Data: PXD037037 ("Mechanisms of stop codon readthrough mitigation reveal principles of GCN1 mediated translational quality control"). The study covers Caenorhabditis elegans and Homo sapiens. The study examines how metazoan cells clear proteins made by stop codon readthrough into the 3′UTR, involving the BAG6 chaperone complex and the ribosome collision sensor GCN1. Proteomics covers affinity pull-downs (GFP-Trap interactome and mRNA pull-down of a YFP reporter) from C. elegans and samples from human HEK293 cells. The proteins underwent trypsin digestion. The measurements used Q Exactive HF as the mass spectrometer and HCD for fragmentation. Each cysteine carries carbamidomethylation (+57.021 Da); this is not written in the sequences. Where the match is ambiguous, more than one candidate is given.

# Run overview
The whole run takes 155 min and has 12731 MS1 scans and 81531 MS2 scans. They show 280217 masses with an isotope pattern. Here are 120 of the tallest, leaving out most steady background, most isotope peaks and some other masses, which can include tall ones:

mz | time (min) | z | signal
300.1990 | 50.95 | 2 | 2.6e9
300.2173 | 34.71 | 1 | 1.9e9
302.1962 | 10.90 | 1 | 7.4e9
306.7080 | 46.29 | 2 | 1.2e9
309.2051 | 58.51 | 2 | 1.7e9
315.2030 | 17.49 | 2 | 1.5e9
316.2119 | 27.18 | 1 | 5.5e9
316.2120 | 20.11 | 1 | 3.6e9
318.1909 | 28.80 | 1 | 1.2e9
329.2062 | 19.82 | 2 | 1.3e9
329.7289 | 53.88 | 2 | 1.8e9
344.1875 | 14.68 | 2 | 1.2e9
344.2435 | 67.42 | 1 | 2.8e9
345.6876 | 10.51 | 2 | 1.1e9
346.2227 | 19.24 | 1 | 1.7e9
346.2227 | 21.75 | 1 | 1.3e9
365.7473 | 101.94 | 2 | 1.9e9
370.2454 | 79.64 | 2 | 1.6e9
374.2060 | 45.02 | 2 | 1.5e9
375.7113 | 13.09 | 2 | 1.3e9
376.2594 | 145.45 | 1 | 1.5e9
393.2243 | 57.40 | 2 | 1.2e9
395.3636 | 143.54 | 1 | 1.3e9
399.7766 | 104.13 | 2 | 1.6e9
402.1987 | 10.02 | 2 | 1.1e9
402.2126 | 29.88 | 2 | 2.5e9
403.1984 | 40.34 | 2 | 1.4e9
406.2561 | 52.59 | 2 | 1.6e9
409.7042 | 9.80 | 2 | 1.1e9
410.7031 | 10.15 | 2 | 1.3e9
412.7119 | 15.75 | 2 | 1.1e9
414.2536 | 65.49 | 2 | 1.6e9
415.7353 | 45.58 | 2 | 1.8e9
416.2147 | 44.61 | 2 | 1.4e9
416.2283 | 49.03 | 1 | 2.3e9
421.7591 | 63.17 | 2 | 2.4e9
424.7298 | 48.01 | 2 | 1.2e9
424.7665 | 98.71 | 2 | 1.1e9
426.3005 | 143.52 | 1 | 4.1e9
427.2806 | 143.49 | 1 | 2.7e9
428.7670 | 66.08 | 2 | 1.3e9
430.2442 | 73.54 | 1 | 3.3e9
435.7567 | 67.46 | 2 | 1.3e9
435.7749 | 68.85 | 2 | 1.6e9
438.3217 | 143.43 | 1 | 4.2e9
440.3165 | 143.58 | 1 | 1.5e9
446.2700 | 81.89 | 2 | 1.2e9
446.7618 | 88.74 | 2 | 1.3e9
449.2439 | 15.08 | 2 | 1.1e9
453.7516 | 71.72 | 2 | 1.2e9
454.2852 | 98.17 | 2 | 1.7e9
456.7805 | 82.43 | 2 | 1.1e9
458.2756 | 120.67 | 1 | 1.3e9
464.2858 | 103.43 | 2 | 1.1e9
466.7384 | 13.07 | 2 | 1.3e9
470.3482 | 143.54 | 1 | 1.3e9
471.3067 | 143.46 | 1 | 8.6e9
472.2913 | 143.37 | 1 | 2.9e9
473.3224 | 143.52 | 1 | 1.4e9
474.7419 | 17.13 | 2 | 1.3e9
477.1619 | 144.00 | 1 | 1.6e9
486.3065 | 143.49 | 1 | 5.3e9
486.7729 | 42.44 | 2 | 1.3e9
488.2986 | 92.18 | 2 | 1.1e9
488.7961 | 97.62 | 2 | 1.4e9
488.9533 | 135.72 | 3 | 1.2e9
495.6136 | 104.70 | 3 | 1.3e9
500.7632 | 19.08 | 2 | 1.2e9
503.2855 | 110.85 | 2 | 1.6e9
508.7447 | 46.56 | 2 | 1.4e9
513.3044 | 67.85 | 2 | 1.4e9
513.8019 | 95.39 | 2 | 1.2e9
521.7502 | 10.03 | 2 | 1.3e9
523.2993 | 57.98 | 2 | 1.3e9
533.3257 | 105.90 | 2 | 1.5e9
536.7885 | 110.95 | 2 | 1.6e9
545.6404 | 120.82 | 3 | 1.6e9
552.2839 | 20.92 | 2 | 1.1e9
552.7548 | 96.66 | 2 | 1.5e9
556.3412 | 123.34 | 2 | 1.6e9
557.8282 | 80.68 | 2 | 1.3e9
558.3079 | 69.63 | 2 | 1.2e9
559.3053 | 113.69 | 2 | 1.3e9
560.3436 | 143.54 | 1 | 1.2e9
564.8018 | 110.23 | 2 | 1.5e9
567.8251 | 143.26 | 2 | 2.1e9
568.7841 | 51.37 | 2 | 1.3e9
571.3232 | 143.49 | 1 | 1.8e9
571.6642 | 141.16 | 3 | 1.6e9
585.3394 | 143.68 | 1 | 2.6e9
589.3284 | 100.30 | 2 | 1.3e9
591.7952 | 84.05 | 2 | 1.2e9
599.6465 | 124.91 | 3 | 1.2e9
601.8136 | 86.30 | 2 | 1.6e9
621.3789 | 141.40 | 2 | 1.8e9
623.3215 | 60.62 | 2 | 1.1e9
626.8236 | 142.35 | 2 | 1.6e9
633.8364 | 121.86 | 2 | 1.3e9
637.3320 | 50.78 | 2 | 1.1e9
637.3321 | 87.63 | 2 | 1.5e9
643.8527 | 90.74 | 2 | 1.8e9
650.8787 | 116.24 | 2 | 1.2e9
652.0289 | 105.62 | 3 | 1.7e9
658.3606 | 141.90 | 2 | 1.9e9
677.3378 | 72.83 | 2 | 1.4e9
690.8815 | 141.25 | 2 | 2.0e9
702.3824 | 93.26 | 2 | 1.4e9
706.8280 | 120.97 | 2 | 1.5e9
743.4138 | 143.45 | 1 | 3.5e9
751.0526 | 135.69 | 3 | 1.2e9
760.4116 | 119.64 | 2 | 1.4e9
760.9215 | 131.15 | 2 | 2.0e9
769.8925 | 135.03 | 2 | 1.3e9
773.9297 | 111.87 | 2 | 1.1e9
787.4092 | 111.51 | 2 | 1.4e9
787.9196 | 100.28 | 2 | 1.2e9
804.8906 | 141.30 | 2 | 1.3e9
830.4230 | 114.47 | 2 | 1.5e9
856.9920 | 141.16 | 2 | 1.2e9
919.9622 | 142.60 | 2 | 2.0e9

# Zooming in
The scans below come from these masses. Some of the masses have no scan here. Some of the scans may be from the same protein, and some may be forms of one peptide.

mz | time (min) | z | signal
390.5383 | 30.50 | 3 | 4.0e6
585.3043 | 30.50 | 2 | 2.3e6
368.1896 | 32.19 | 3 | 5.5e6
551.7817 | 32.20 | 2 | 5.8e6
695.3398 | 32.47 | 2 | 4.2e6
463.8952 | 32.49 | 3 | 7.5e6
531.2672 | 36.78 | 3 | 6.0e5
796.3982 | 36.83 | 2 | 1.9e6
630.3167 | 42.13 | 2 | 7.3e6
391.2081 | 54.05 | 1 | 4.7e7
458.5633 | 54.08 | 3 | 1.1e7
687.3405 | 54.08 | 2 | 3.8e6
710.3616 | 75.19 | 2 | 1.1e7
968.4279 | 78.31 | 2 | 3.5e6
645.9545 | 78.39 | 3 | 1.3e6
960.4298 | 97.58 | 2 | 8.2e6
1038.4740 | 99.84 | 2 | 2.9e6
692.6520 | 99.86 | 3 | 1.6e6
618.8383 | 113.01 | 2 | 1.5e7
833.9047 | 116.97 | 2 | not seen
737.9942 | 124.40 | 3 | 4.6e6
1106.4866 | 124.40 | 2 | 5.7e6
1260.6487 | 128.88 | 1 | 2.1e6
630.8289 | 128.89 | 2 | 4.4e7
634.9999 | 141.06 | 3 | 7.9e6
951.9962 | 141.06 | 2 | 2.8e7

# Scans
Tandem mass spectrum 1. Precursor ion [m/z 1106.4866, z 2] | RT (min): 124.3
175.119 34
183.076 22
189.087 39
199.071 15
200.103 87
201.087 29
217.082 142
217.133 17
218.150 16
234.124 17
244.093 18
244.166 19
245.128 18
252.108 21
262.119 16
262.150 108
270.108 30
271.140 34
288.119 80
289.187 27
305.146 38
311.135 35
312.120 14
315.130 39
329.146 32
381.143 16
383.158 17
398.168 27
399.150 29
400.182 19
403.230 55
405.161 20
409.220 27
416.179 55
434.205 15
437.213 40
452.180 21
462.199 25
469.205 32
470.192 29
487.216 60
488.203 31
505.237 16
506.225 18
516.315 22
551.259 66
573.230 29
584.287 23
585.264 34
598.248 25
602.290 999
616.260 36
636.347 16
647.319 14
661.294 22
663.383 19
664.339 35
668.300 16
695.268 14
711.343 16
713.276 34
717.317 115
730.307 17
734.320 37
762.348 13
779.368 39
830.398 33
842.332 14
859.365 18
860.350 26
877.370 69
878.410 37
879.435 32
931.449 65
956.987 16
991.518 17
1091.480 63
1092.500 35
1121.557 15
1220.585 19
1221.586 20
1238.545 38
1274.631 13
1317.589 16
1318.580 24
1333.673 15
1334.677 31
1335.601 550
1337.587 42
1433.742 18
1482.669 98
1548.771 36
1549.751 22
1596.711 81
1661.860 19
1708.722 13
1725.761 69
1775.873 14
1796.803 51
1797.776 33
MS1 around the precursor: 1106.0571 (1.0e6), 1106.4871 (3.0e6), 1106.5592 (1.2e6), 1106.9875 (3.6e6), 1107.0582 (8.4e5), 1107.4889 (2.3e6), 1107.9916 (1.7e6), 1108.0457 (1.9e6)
Putative peptide: SEAQAENFPFCTIDPNESR
Probability correct: 99%
Assigned peaks: 175.119 (y1), 183.076 (EA-H2O internal), 189.087 (a2), 199.071 (b2-H2O), 200.103 (AQ internal), 201.087 (EA internal), 217.082 (b2), 234.124 (NF-CO internal), 244.093 (EN internal), 245.128 (y2-NH3), 262.119 (NF internal), 262.150 (y2), 270.108 (b3-H2O), 271.140 (AQA internal), 288.119 (b3), 311.135 (EAQ-H2O internal), 315.130 (AEN internal), 329.146 (EAQ internal), 398.168 (b4-H2O), 399.150 (b4-NH3), 400.182 (EAQA internal), 405.161 (PFC internal), 416.179 (b4), 462.199 (AENF internal), 469.205 (b5-H2O), 470.192 (b5-NH3), 487.216 (b5), 505.237 (y4), 585.264 (y5-NH3), 598.248 (b6-H2O), 602.290 (y5), 616.260 (b6), 668.300 (y11^2+), 713.276 (b7-NH3), 717.317 (y6), 730.307 (b7), 734.320 (PFCTID internal), 830.398 (y7), 859.365 (b8-H2O), 860.350 (b8-NH3), 877.370 (b8), 931.449 (y8), 1091.480 (y9), 1238.545 (y10), 1317.589 (y11-H2O), 1318.580 (y11-NH3), 1335.601 (y11), 1482.669 (y12), 1596.711 (y13), 1708.722 (y14-NH3), 1725.761 (y14), 1796.803 (y15)

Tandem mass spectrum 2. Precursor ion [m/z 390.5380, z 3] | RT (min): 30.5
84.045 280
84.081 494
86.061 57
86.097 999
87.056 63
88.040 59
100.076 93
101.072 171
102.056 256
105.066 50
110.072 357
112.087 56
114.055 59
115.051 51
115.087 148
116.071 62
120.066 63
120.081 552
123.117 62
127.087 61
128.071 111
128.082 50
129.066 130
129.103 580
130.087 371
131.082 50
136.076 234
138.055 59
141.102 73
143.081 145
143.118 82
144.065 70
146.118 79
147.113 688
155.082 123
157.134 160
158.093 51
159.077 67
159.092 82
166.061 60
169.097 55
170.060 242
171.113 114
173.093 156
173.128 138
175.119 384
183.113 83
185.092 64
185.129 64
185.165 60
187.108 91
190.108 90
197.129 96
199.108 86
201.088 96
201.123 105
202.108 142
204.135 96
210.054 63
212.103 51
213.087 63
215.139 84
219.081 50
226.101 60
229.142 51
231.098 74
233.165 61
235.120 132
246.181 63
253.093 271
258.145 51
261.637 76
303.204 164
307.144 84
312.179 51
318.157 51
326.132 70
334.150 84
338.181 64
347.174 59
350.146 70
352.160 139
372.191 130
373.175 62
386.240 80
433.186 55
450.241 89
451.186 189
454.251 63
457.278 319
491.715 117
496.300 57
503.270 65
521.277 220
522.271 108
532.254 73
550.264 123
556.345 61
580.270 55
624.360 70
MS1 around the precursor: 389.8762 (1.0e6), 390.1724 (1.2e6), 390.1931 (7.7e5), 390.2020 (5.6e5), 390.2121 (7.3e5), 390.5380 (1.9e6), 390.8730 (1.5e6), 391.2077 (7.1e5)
Putative peptide: TPHDVVAM[Oxidation]GVK
Probability correct: 99%
Assigned peaks: 84.081 (imm. K-NH3), 88.040 (imm. D), 110.072 (imm. H), 129.103 (y1-H2O), 130.087 (y1-NH3), 147.113 (y1), 171.113 (a2), 199.108 (b2), 226.101 (b4^2+), 246.181 (y2), 303.204 (y3), 318.157 (b3-H2O), 350.146 (PHD internal), 352.160 (HDV internal), 386.240 (y4-CH4SO), 433.186 (b4-H2O), 450.241 (y4), 457.278 (y5-CH4SO), 521.277 (y5), 522.271 (a5), 532.254 (b5-H2O), 550.264 (b5), 556.345 (y6-CH4SO)

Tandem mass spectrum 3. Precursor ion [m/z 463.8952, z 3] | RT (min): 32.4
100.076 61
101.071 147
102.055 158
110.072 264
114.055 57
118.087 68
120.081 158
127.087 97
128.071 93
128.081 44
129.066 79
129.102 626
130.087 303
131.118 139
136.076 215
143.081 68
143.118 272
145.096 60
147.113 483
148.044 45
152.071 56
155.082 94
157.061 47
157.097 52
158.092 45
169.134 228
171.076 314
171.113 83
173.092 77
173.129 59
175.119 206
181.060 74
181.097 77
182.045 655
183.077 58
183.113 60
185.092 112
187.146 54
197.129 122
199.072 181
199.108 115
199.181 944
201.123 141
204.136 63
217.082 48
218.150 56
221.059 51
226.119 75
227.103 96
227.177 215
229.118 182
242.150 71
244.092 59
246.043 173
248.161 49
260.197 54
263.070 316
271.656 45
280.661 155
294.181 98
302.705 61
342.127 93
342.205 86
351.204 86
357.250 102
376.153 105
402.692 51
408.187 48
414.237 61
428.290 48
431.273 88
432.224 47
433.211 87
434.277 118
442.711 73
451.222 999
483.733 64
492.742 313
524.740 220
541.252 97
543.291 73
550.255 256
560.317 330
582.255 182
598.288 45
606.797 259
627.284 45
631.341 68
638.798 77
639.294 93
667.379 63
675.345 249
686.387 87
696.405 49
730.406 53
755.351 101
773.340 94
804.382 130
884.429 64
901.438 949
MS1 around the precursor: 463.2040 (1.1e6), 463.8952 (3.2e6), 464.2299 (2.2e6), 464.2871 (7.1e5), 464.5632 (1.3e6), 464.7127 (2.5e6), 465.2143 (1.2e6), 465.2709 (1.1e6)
Putative peptide: LLDM[Oxidation]PEDERQK
Probability correct: 99%
Assigned peaks: 101.071 (imm. Q), 102.055 (imm. E), 129.102 (y1-H2O), 130.087 (y1-NH3), 147.113 (y1), 199.181 (a2), 227.177 (b2), 271.656 (y4-H2O^2+), 280.661 (y4^2+), 342.127 (PED internal), 342.205 (b3), 376.153 (LDM[Oxidation] internal), 402.692 (y6^2+), 431.273 (y3), 442.711 (y7-NH3^2+), 451.222 (y7^2+), 492.742 (y8-CH4SO^2+), 524.740 (y8^2+), 543.291 (y4-NH3), 550.255 (y9-CH4SO^2+), 560.317 (y4), 582.255 (y9^2+), 606.797 (y10-CH4SO^2+), 638.798 (y10^2+), 639.294 (y10^2+ isotope), 675.345 (y5), 804.382 (y6), 901.438 (y7)

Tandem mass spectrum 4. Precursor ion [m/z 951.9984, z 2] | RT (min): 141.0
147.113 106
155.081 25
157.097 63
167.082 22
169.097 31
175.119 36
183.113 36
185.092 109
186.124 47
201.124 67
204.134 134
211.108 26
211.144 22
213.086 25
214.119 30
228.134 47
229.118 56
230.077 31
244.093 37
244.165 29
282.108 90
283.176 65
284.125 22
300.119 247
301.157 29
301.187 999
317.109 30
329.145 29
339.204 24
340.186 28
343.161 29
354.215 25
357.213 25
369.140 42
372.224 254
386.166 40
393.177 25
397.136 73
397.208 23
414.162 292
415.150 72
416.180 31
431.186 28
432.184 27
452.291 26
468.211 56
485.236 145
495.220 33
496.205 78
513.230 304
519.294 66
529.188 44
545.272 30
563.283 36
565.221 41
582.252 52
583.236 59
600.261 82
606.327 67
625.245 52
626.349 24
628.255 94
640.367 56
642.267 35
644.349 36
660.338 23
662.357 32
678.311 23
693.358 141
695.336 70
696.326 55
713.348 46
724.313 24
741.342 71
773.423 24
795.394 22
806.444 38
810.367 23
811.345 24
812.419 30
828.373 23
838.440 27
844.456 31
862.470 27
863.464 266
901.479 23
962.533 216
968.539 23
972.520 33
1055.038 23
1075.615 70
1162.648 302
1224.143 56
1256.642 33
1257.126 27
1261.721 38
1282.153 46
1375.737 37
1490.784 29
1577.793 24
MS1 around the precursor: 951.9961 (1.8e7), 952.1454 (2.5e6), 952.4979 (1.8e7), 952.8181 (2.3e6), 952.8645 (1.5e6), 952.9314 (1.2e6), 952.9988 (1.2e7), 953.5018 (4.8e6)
Putative peptide: IDPSDNVSIVGLSSFAPGK
Probability correct: 99%
Assigned peaks: 147.113 (y1), 155.081 (PG internal), 157.097 (VG internal), 167.082 (PS-H2O internal), 169.097 (AP internal), 185.092 (PS internal), 186.124 (y2-H2O), 201.124 (a2), 204.134 (y2), 211.108 (b2-H2O), 213.086 (DP internal), 214.119 (NV internal), 229.118 (b2), 230.077 (DN internal), 282.108 (DPS-H2O internal), 283.176 (y3-H2O), 300.119 (DPS internal), 301.187 (y3), 317.109 (SDN internal), 329.145 (DNV internal), 354.215 (y4-H2O), 357.213 (SIVG internal), 372.224 (y4), 393.177 (SSFA internal), 414.162 (PSDN internal), 415.150 (DPSD internal), 416.180 (SDNV internal), 513.230 (PSDNV internal), 519.294 (y5), 600.261 (PSDNVS internal), 606.327 (y6), 625.245 (b6-NH3), 642.267 (b6), 693.358 (y7), 713.348 (a7), 724.313 (b7-NH3), 741.342 (b7), 806.444 (y8), 810.367 (b8-H2O), 811.345 (b8-NH3), 828.373 (b8), 863.464 (y9), 962.533 (y10), 1075.615 (y11), 1162.648 (y12), 1261.721 (y13), 1490.784 (y15)

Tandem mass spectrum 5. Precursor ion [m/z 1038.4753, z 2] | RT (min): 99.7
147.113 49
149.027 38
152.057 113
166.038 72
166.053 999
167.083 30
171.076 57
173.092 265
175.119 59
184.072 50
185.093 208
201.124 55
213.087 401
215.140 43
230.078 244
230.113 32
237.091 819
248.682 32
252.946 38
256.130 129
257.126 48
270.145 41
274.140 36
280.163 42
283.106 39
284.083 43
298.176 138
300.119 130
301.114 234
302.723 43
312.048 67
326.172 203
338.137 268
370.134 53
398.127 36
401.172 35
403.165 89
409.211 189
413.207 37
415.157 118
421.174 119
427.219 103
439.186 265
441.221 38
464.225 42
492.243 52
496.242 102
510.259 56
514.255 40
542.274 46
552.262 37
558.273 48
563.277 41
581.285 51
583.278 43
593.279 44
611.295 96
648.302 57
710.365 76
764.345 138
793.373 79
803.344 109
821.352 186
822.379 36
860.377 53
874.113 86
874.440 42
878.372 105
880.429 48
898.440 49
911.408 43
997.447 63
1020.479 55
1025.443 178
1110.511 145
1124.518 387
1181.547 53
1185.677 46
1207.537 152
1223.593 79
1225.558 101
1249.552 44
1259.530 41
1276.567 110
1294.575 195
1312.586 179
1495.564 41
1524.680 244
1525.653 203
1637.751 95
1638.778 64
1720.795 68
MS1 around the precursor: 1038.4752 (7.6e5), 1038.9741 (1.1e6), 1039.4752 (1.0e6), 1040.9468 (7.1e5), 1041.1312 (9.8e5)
Putative peptide: NDANPATHGFVTSPDITTAM[Oxidation]
Probability correct: 99%
Assigned peaks: 166.053 (y1), 173.092 (y2-CH4SO), 185.093 (SP internal), 201.124 (VT internal), 213.087 (PD internal), 215.140 (IT internal), 230.078 (b2), 237.091 (y2), 270.145 (PAT internal), 274.140 (y3-CH4SO), 283.106 (b3-H2O), 284.083 (b3-NH3), 300.119 (SPD internal), 301.114 (b3), 326.172 (PDI internal), 338.137 (y3), 398.127 (b4-NH3), 415.157 (b4), 421.174 (y4-H2O), 427.219 (PDIT internal), 439.186 (y4), 441.221 (HGFV internal), 464.225 (PATHG internal), 552.262 (y5), 611.295 (PATHGF internal), 764.345 (y7), 803.344 (b8-H2O), 821.352 (b8), 822.379 (y16-H2O^2+), 860.377 (b9-H2O), 878.372 (b9), 911.408 (b18-H2O^2+), 997.447 (a10), 1025.443 (b10), 1124.518 (b11), 1207.537 (b12-H2O), 1225.558 (b12), 1294.575 (b13-H2O), 1312.586 (b13), 1524.680 (b15), 1637.751 (b16), 1720.795 (b17-H2O)

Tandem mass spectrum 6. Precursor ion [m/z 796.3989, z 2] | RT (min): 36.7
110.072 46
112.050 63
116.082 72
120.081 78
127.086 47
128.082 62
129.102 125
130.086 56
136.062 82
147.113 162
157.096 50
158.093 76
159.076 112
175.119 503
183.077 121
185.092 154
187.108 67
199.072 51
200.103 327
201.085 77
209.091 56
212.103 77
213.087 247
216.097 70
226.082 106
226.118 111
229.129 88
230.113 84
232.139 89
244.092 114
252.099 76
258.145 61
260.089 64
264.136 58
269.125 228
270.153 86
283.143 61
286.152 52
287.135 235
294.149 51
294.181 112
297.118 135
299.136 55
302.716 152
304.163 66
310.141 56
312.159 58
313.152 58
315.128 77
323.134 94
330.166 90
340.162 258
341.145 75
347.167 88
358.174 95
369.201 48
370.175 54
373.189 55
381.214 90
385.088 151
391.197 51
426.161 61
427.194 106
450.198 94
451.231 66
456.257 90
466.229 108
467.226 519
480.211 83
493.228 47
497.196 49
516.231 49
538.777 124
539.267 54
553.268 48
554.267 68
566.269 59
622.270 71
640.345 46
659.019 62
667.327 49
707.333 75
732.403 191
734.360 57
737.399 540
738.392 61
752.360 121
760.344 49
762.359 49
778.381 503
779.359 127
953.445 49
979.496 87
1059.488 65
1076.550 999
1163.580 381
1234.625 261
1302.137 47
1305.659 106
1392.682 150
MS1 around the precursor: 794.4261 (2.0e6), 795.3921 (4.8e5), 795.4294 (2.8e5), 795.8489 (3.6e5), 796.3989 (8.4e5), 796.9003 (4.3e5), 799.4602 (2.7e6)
Putative peptide: AQSAASPGGQPPSPSPR
Probability correct: 99%
Assigned peaks: 157.096 (SP-CO internal), 158.093 (y1-NH3), 159.076 (SA internal), 175.119 (y1), 183.077 (b2-NH3), 185.092 (SP internal), 200.103 (b2), 212.103 (PGG internal), 216.097 (QS internal), 226.118 (QP internal), 230.113 (SAA internal), 269.125 (b3-H2O), 283.143 (GQP internal), 287.135 (b3), 299.136 (SPGG internal), 313.152 (ASPG internal), 340.162 (b4-H2O), 341.145 (b4-NH3), 358.174 (b4), 456.257 (y4), 466.229 (PPSPS internal), 538.777 (y11^2+), 640.345 (y6), 737.399 (y7), 752.360 (y16-NH3^2+), 979.496 (y10), 1076.550 (y11), 1163.580 (y12), 1234.625 (y13), 1305.659 (y14), 1392.682 (y15)

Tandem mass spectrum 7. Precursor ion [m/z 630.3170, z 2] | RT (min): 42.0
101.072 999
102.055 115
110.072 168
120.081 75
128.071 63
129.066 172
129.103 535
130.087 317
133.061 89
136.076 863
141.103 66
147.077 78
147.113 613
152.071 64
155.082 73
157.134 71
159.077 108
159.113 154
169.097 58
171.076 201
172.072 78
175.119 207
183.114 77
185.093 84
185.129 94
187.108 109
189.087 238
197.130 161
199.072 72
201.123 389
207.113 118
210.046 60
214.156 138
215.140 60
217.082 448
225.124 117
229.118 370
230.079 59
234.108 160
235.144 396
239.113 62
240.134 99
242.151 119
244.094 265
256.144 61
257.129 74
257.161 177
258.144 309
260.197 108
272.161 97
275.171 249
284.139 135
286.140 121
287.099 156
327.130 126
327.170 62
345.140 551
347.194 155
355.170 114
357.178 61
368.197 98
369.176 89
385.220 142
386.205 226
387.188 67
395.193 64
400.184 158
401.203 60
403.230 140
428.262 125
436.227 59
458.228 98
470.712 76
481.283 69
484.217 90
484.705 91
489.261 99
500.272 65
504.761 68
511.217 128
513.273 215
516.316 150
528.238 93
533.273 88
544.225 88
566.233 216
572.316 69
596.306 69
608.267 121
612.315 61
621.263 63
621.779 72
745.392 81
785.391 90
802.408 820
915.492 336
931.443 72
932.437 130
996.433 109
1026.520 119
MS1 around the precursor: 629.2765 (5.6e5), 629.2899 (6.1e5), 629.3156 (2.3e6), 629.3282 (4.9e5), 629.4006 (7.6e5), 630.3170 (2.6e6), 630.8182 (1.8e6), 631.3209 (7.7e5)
Putative peptide: TDQLGNDLQQK
Probability correct: 99%
Assigned peaks: 101.072 (imm. Q), 129.103 (y1-H2O), 130.087 (y1-NH3), 147.113 (y1), 189.087 (a2), 199.072 (b2-H2O), 217.082 (b2), 257.161 (y2-H2O), 258.144 (y2-NH3), 275.171 (y2), 287.099 (GND internal), 327.130 (b3-H2O), 345.140 (b3), 357.178 (DQL internal), 385.220 (y3-H2O), 386.205 (y3-NH3), 400.184 (LGND internal), 403.230 (y3), 458.228 (b4), 513.273 (y9-H2O^2+), 516.316 (y4), 745.392 (y6), 802.408 (y7), 915.492 (y8), 1026.520 (y9-NH3)

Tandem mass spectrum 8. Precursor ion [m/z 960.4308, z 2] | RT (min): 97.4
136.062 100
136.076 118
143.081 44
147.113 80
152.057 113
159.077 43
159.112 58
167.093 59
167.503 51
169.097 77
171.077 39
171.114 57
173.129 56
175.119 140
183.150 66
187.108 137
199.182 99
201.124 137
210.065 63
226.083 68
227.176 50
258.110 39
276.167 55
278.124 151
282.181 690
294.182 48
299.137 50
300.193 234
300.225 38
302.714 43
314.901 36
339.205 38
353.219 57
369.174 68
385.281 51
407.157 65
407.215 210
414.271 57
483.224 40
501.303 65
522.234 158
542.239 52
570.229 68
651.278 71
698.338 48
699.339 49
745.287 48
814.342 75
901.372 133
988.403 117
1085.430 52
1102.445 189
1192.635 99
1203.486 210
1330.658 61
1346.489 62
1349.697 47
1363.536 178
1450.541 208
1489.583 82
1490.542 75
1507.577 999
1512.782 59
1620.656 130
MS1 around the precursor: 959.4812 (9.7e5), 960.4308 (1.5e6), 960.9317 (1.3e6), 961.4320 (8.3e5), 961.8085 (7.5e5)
Putative peptide: VSLIGSCTNSSYEDMTR
Probability correct: 99%
Assigned peaks: 136.076 (imm. Y), 159.112 (a2), 169.097 (b2-H2O), 171.114 (IG internal), 173.129 (SL-CO internal), 175.119 (y1), 187.108 (b2), 199.182 (LI-CO internal), 201.124 (SL internal), 227.176 (LI internal), 276.167 (y2), 282.181 (b3-H2O), 300.193 (b3), 522.234 (y4), 651.278 (y5), 699.339 (b7-H2O), 745.287 (y13-H2O^2+), 814.342 (y6), 901.372 (y7), 988.403 (y8), 1085.430 (y9-NH3), 1102.445 (y9), 1203.486 (y10), 1346.489 (y11-NH3), 1363.536 (y11), 1450.541 (y12), 1489.583 (y13-H2O), 1490.542 (y13-NH3), 1507.577 (y13), 1620.656 (y14)

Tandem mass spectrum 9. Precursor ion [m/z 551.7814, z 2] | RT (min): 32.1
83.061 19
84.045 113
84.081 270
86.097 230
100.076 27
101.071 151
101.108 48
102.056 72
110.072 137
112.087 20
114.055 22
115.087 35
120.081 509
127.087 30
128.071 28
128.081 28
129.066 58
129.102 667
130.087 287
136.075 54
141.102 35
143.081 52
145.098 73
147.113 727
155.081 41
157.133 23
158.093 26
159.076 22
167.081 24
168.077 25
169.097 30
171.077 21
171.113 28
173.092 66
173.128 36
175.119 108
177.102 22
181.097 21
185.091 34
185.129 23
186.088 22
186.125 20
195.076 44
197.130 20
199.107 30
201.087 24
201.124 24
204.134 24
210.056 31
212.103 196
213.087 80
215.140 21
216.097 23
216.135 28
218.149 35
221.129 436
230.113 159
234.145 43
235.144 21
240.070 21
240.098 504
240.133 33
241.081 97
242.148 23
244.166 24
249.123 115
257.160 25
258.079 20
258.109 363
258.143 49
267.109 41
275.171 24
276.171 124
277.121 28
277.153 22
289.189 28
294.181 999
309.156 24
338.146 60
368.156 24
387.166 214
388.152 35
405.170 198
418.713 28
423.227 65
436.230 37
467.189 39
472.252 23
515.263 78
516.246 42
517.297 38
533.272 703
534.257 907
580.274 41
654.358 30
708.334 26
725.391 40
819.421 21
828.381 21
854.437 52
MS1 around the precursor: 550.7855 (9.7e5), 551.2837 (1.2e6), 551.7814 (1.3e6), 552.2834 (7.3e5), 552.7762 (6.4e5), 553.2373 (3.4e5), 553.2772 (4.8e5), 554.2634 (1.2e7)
Putative peptide: TFEAHELQK
Probability correct: 99%
Assigned peaks: 84.045 (imm. E-H2O), 84.081 (imm. K-NH3), 86.097 (imm. L/I), 101.071 (imm. Q), 101.108 (imm. K), 102.056 (imm. E), 110.072 (imm. H), 120.081 (imm. F), 129.102 (y1-H2O), 130.087 (y1-NH3), 147.113 (y1), 221.129 (a2), 249.123 (b2), 257.160 (y2-H2O), 258.143 (y2-NH3), 275.171 (y2), 338.146 (EAH internal), 418.713 (y7-H2O^2+), 467.189 (EAHE internal), 517.297 (y4), 654.358 (y5), 725.391 (y6), 828.381 (b7), 854.437 (y7)

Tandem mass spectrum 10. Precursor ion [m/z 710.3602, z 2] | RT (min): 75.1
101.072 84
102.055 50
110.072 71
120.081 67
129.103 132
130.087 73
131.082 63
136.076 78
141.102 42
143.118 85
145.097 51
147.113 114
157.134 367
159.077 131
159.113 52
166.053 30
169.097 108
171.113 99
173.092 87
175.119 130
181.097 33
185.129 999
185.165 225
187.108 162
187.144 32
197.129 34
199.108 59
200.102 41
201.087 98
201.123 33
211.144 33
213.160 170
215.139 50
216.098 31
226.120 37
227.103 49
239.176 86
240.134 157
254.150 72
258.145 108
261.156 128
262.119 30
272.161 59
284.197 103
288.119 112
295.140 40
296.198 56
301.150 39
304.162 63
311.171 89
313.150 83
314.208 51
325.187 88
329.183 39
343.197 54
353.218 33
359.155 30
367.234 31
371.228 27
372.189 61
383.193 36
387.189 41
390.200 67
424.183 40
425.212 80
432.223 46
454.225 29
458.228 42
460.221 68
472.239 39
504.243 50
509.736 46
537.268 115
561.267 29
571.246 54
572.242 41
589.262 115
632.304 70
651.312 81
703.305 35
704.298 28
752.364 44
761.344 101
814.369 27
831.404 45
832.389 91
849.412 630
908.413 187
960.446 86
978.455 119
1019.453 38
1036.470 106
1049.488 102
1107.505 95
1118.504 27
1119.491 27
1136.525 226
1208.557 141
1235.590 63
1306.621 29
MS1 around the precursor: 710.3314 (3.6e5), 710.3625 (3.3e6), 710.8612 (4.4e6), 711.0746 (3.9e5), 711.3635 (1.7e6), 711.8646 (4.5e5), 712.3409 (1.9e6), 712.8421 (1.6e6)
Putative peptide: IAVSAEPTNFENK
Probability correct: 99%
Assigned peaks: 102.055 (imm. E), 120.081 (imm. F), 129.103 (y1-H2O), 130.087 (y1-NH3), 131.082 (SA-CO internal), 143.118 (AV-CO internal), 147.113 (y1), 157.134 (a2), 159.077 (SA internal), 159.113 (VS-CO internal), 169.097 (VS-H2O internal), 171.113 (AV internal), 173.092 (AE-CO internal), 181.097 (PT-H2O internal), 185.129 (b2), 187.108 (VS internal), 199.108 (PT internal), 201.087 (AE internal), 216.098 (TN internal), 227.103 (EP internal), 240.134 (AVS-H2O internal), 258.145 (AVS internal), 261.156 (y2), 262.119 (NF internal), 284.197 (b3), 288.119 (SAE internal), 295.140 (PTN-H2O internal), 313.150 (PTN internal), 329.183 (AVSA internal), 353.218 (b4-H2O), 371.228 (b4), 372.189 (y3-H2O), 387.189 (VSAE internal), 390.200 (y3), 425.212 (y7^2+), 460.221 (PTNF internal), 537.268 (y4), 589.262 (PTNFE internal), 651.312 (y5), 703.305 (PTNFEN internal), 752.364 (y6), 831.404 (y7-H2O), 832.389 (y7-NH3), 849.412 (y7), 960.446 (y8-H2O), 978.455 (y8), 1049.488 (y9), 1118.504 (y10-H2O), 1119.491 (y10-NH3), 1136.525 (y10), 1235.590 (y11), 1306.621 (y12)

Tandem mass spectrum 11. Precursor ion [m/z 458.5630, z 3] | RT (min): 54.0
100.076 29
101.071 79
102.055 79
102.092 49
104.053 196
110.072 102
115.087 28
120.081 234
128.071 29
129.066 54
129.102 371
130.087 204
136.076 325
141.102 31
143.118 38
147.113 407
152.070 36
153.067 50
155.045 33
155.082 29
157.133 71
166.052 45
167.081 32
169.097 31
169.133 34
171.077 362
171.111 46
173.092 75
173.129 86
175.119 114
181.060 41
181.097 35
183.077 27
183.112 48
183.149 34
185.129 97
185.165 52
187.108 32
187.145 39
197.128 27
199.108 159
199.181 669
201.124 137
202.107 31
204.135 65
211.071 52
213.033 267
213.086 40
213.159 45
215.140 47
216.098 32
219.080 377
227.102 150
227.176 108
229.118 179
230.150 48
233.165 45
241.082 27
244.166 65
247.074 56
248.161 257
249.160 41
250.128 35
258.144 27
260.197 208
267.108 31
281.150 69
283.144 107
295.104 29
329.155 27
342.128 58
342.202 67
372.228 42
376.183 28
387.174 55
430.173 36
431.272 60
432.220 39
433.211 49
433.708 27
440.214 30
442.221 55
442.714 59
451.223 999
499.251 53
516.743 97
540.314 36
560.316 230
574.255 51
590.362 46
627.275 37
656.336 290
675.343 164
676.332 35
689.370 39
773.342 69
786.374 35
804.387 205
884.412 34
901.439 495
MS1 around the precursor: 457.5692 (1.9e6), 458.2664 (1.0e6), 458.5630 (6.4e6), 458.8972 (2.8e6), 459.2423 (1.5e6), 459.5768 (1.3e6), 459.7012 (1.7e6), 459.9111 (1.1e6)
Compared with scan 3, this peptide measures about 16.00 Da lighter. Shared peaks include that scan's b3, y1, y3, y4, y5, y6, y7 and y7^2+. Moved by the same mass, divided by the ion's charge: that scan's y8^2+ to 516.743, y9^2+ to 574.255.
Putative peptide: LLDMPEDERQK
Probability correct: 99%
Assigned peaks: 101.071 (imm. Q), 102.055 (imm. E), 104.053 (imm. M), 129.102 (y1-H2O), 130.087 (y1-NH3), 147.113 (y1), 199.181 (a2), 227.176 (b2), 258.144 (y2-NH3), 342.128 (PED internal), 342.202 (b3), 431.272 (y3), 442.221 (y7-H2O^2+), 442.714 (y7-NH3^2+), 451.223 (y7^2+), 516.743 (y8^2+), 560.316 (y4), 574.255 (y9^2+), 627.275 (PEDER internal), 675.343 (y5), 786.374 (y6-H2O), 804.387 (y6), 884.412 (y7-NH3), 901.439 (y7)

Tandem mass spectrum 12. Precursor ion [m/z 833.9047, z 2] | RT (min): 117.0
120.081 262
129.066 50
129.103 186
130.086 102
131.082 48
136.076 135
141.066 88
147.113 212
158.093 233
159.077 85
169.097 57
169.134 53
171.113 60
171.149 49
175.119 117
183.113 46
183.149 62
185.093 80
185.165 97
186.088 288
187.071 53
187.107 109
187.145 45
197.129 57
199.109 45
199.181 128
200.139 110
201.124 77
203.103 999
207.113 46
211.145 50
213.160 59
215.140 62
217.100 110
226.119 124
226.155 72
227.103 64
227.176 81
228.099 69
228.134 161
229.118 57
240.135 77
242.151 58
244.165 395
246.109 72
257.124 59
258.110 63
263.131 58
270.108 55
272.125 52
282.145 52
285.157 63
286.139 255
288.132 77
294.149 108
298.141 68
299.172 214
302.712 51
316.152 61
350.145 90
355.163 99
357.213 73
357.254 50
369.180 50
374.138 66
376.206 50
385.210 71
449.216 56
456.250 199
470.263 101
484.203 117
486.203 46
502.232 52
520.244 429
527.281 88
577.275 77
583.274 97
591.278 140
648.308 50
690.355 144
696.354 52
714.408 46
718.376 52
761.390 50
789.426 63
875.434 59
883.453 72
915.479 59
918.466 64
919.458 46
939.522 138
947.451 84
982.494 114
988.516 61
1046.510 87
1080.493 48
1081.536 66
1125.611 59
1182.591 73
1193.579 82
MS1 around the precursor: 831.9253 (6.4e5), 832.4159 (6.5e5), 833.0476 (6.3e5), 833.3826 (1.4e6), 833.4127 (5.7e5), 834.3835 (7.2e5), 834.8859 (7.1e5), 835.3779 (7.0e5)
Putative peptide: FSASEVVDAAVAPEM[Oxidation]K
Probability correct: 99%
Assigned peaks: 120.081 (imm. F), 129.103 (y1-H2O), 130.086 (y1-NH3), 147.113 (y1), 207.113 (a2), 217.100 (b2-H2O), 288.132 (b3-H2O), 294.149 (y2), 502.232 (y4-H2O), 520.244 (y4), 527.281 (y5-CH4SO), 591.278 (y5), 690.355 (y6), 761.390 (y7), 883.453 (y9-CH4SO), 947.451 (y9), 1046.510 (y10)

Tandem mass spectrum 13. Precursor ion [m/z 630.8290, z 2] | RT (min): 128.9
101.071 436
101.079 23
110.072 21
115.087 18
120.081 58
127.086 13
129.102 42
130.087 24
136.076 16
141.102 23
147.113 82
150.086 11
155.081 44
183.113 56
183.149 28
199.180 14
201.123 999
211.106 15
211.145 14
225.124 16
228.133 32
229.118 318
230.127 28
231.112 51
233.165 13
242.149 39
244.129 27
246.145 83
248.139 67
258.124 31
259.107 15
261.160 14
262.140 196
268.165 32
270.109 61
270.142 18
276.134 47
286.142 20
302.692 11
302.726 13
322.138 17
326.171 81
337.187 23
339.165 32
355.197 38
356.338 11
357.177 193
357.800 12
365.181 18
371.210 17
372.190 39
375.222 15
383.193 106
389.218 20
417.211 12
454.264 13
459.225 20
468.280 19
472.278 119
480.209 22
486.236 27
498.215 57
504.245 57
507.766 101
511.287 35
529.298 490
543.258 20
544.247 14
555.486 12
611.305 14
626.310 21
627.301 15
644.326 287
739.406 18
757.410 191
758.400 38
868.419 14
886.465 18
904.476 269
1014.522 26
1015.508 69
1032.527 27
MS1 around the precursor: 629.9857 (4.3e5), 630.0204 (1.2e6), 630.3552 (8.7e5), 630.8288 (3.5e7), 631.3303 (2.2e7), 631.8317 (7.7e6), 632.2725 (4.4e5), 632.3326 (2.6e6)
Putative peptide: DLQFIDGPLDK
Probability correct: 99%
Assigned peaks: 101.071 (imm. Q), 120.081 (imm. F), 127.086 (GP-CO internal), 129.102 (y1-H2O), 130.087 (y1-NH3), 147.113 (y1), 155.081 (GP internal), 183.149 (PL-CO internal), 201.123 (a2), 211.106 (b2-H2O), 211.145 (PL internal), 229.118 (b2), 233.165 (FI-CO internal), 242.149 (LQ internal), 244.129 (y2-H2O), 248.139 (QF-CO internal), 261.160 (FI internal), 262.140 (y2), 268.165 (GPL internal), 270.109 (DGP internal), 276.134 (QF internal), 286.142 (IDG internal), 326.171 (PLD internal), 339.165 (b3-H2O), 357.177 (b3), 375.222 (y3), 383.193 (IDGP internal), 389.218 (LQF internal), 454.264 (y4-H2O), 472.278 (y4), 486.236 (b4-H2O), 504.245 (b4), 507.766 (y9-H2O^2+), 511.287 (y5-H2O), 529.298 (y5), 626.310 (y6-H2O), 627.301 (y6-NH3), 644.326 (y6), 757.410 (y7), 868.419 (b8-H2O), 886.465 (y8-H2O), 904.476 (y8), 1014.522 (y9-H2O), 1015.508 (y9-NH3), 1032.527 (y9)

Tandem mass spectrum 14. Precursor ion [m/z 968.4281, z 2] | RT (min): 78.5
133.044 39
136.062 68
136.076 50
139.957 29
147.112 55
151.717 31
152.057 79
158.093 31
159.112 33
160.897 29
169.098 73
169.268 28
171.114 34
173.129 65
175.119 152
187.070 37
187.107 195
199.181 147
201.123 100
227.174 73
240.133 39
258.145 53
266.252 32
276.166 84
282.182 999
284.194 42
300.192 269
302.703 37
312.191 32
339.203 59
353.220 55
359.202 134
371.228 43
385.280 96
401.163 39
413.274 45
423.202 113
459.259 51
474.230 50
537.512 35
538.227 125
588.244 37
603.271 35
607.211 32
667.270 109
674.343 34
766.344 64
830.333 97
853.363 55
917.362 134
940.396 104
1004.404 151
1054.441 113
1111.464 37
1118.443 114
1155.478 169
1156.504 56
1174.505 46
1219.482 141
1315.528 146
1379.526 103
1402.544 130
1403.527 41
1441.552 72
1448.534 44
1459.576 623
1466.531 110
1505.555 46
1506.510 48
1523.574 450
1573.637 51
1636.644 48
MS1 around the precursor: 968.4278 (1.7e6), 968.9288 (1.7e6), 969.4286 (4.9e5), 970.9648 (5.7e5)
Relative to scan 8, the neutral mass is about 15.99 Da heavier. Shared peaks include scan 8's b2, b3, y1 and y2. Shifted by that mass: scan 8's y4 to 538.227, y5 to 667.270, y6 to 830.333, y7 to 917.362, y8 to 1004.404.
Putative peptide: VSLIGSCTNSSYEDM[Oxidation]TR
Probability correct: 99%
Assigned peaks: 133.044 (imm. C(cam)), 136.076 (imm. Y), 158.093 (y1-NH3), 159.112 (a2), 169.098 (b2-H2O), 171.114 (IG internal), 173.129 (SL-CO internal), 175.119 (y1), 187.107 (b2), 199.181 (LI-CO internal), 201.123 (SL internal), 227.174 (LI internal), 240.133 (IGS-H2O internal), 258.145 (IGS internal), 276.166 (y2), 282.182 (b3-H2O), 284.194 (LIG internal), 300.192 (b3), 359.202 (y3-CH4SO), 371.228 (SLIG internal), 385.280 (a4), 413.274 (b4), 423.202 (y3), 474.230 (y4-CH4SO), 538.227 (y4), 603.271 (y5-CH4SO), 667.270 (y5), 830.333 (y6), 853.363 (y7-CH4SO), 917.362 (y7), 940.396 (y8-CH4SO), 1004.404 (y8), 1054.441 (y9-CH4SO), 1118.443 (y9), 1219.482 (y10), 1379.526 (y11), 1402.544 (y12-CH4SO), 1448.534 (y12-H2O), 1459.576 (y13-CH4SO), 1466.531 (y12), 1505.555 (y13-H2O), 1523.574 (y13), 1636.644 (y14)

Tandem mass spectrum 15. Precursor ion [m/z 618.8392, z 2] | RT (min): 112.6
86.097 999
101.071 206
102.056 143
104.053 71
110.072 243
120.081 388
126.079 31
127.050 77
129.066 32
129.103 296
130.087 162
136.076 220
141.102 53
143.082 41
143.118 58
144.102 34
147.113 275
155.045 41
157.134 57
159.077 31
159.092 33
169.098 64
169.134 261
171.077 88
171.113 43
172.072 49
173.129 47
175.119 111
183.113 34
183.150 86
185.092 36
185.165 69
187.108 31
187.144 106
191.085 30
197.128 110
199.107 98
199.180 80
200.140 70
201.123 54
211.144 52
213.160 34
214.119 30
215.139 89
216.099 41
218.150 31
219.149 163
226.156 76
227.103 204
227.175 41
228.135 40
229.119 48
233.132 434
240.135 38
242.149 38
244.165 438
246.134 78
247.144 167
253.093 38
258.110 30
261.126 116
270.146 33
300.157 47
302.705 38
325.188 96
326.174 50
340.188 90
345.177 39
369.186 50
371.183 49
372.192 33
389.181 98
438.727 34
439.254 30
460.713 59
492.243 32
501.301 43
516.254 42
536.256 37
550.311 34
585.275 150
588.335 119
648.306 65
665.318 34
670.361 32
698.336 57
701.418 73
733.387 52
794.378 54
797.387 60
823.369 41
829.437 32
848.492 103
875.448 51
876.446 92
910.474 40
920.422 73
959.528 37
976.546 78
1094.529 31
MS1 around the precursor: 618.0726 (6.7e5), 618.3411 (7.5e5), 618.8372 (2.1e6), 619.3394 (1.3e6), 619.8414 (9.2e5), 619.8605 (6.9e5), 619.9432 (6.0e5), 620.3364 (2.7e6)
Putative peptide: M[Oxidation]LQFISSGLPK
Probability correct: 99%
Assigned peaks: 86.097 (imm. L/I), 101.071 (imm. Q), 104.053 (imm. M), 120.081 (imm. F), 129.103 (y1-H2O), 130.087 (y1-NH3), 147.113 (y1), 197.128 (b2-CH4SO), 226.156 (y2-H2O), 233.132 (a2), 242.149 (y5-H2O^2+), 244.165 (y2), 261.126 (b2), 325.188 (b3-CH4SO), 345.177 (ISSG internal), 389.181 (b3), 501.301 (y5), 536.256 (b4), 588.335 (y6), 701.418 (y7), 848.492 (y8), 976.546 (y9)

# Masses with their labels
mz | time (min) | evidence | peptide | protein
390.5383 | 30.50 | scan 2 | TPHDVVAM[Oxidation]GVK | Transmembrane protein 70 homolog, mitochondrial (Q9U3H0)
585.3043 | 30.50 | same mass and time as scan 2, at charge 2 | TPHDVVAM[Oxidation]GVK | Transmembrane protein 70 homolog, mitochondrial (Q9U3H0)
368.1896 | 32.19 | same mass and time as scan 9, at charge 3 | TFEAHELQK | egl-4
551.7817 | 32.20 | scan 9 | TFEAHELQK | egl-4
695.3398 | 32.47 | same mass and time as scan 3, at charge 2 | LLDM[Oxidation]PEDERQK | ola-1
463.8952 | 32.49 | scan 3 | LLDM[Oxidation]PEDERQK | ola-1
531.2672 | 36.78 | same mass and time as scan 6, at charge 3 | AQSAASPGGQPPSPSPR | egl-4
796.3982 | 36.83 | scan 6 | AQSAASPGGQPPSPSPR | egl-4
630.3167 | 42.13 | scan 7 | TDQLGNDLQQK | egl-4
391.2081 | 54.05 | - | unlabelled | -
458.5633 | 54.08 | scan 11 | LLDMPEDERQK | ola-1
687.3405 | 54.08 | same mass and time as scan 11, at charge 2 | LLDMPEDERQK | ola-1
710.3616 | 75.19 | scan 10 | IAVSAEPTNFENK | egl-4
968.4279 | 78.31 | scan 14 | VSLIGSCTNSSYEDM[Oxidation]TR | aco-2
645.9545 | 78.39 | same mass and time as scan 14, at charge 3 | VSLIGSCTNSSYEDM[Oxidation]TR | aco-2
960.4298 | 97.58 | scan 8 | VSLIGSCTNSSYEDMTR | aco-2
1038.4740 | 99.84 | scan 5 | NDANPATHGFVTSPDITTAM[Oxidation] | aco-2
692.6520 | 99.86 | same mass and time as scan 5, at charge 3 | NDANPATHGFVTSPDITTAM[Oxidation] | aco-2
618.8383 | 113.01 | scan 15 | M[Oxidation]LQFISSGLPK | aco-2
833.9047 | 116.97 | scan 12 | FSASEVVDAAVAPEM[Oxidation]K | Transmembrane protein 70 homolog, mitochondrial (Q9U3H0)
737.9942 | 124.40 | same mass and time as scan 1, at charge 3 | SEAQAENFPFCTIDPNESR | ola-1
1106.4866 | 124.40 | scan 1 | SEAQAENFPFCTIDPNESR | ola-1
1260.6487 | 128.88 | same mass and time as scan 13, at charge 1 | DLQFIDGPLDK | ola-1
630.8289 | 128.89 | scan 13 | DLQFIDGPLDK | ola-1
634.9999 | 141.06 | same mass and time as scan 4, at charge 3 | IDPSDNVSIVGLSSFAPGK | aco-2
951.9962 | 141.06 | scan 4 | IDPSDNVSIVGLSSFAPGK | aco-2

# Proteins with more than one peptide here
- Scans 1, 3, 11 and 13: 3 peptides of Obg-like ATPase 1 (ola-1, P91917). These scans cover residues 44-62, 155-165 and 268-278 of its 395 residues.
- Scans 2 and 12: 2 peptides of Transmembrane protein 70 homolog, mitochondrial (CELE_F32D8.5, Q9U3H0). These scans cover residues 66-76 and 167-182 of its 227 residues.
- Scans 4, 5, 8, 14 and 15: 4 peptides of Probable aconitate hydratase, mitochondrial (aco-2, P34455). These scans cover residues 104-114, 376-392, 477-496 and 712-730 of its 777 residues.
- Scans 6, 7, 9 and 10: 4 peptides of cGMP-dependent protein kinase egl-4 (egl-4, O76360). These scans cover residues 59-67, 122-149 and 163-175 of its 780 residues.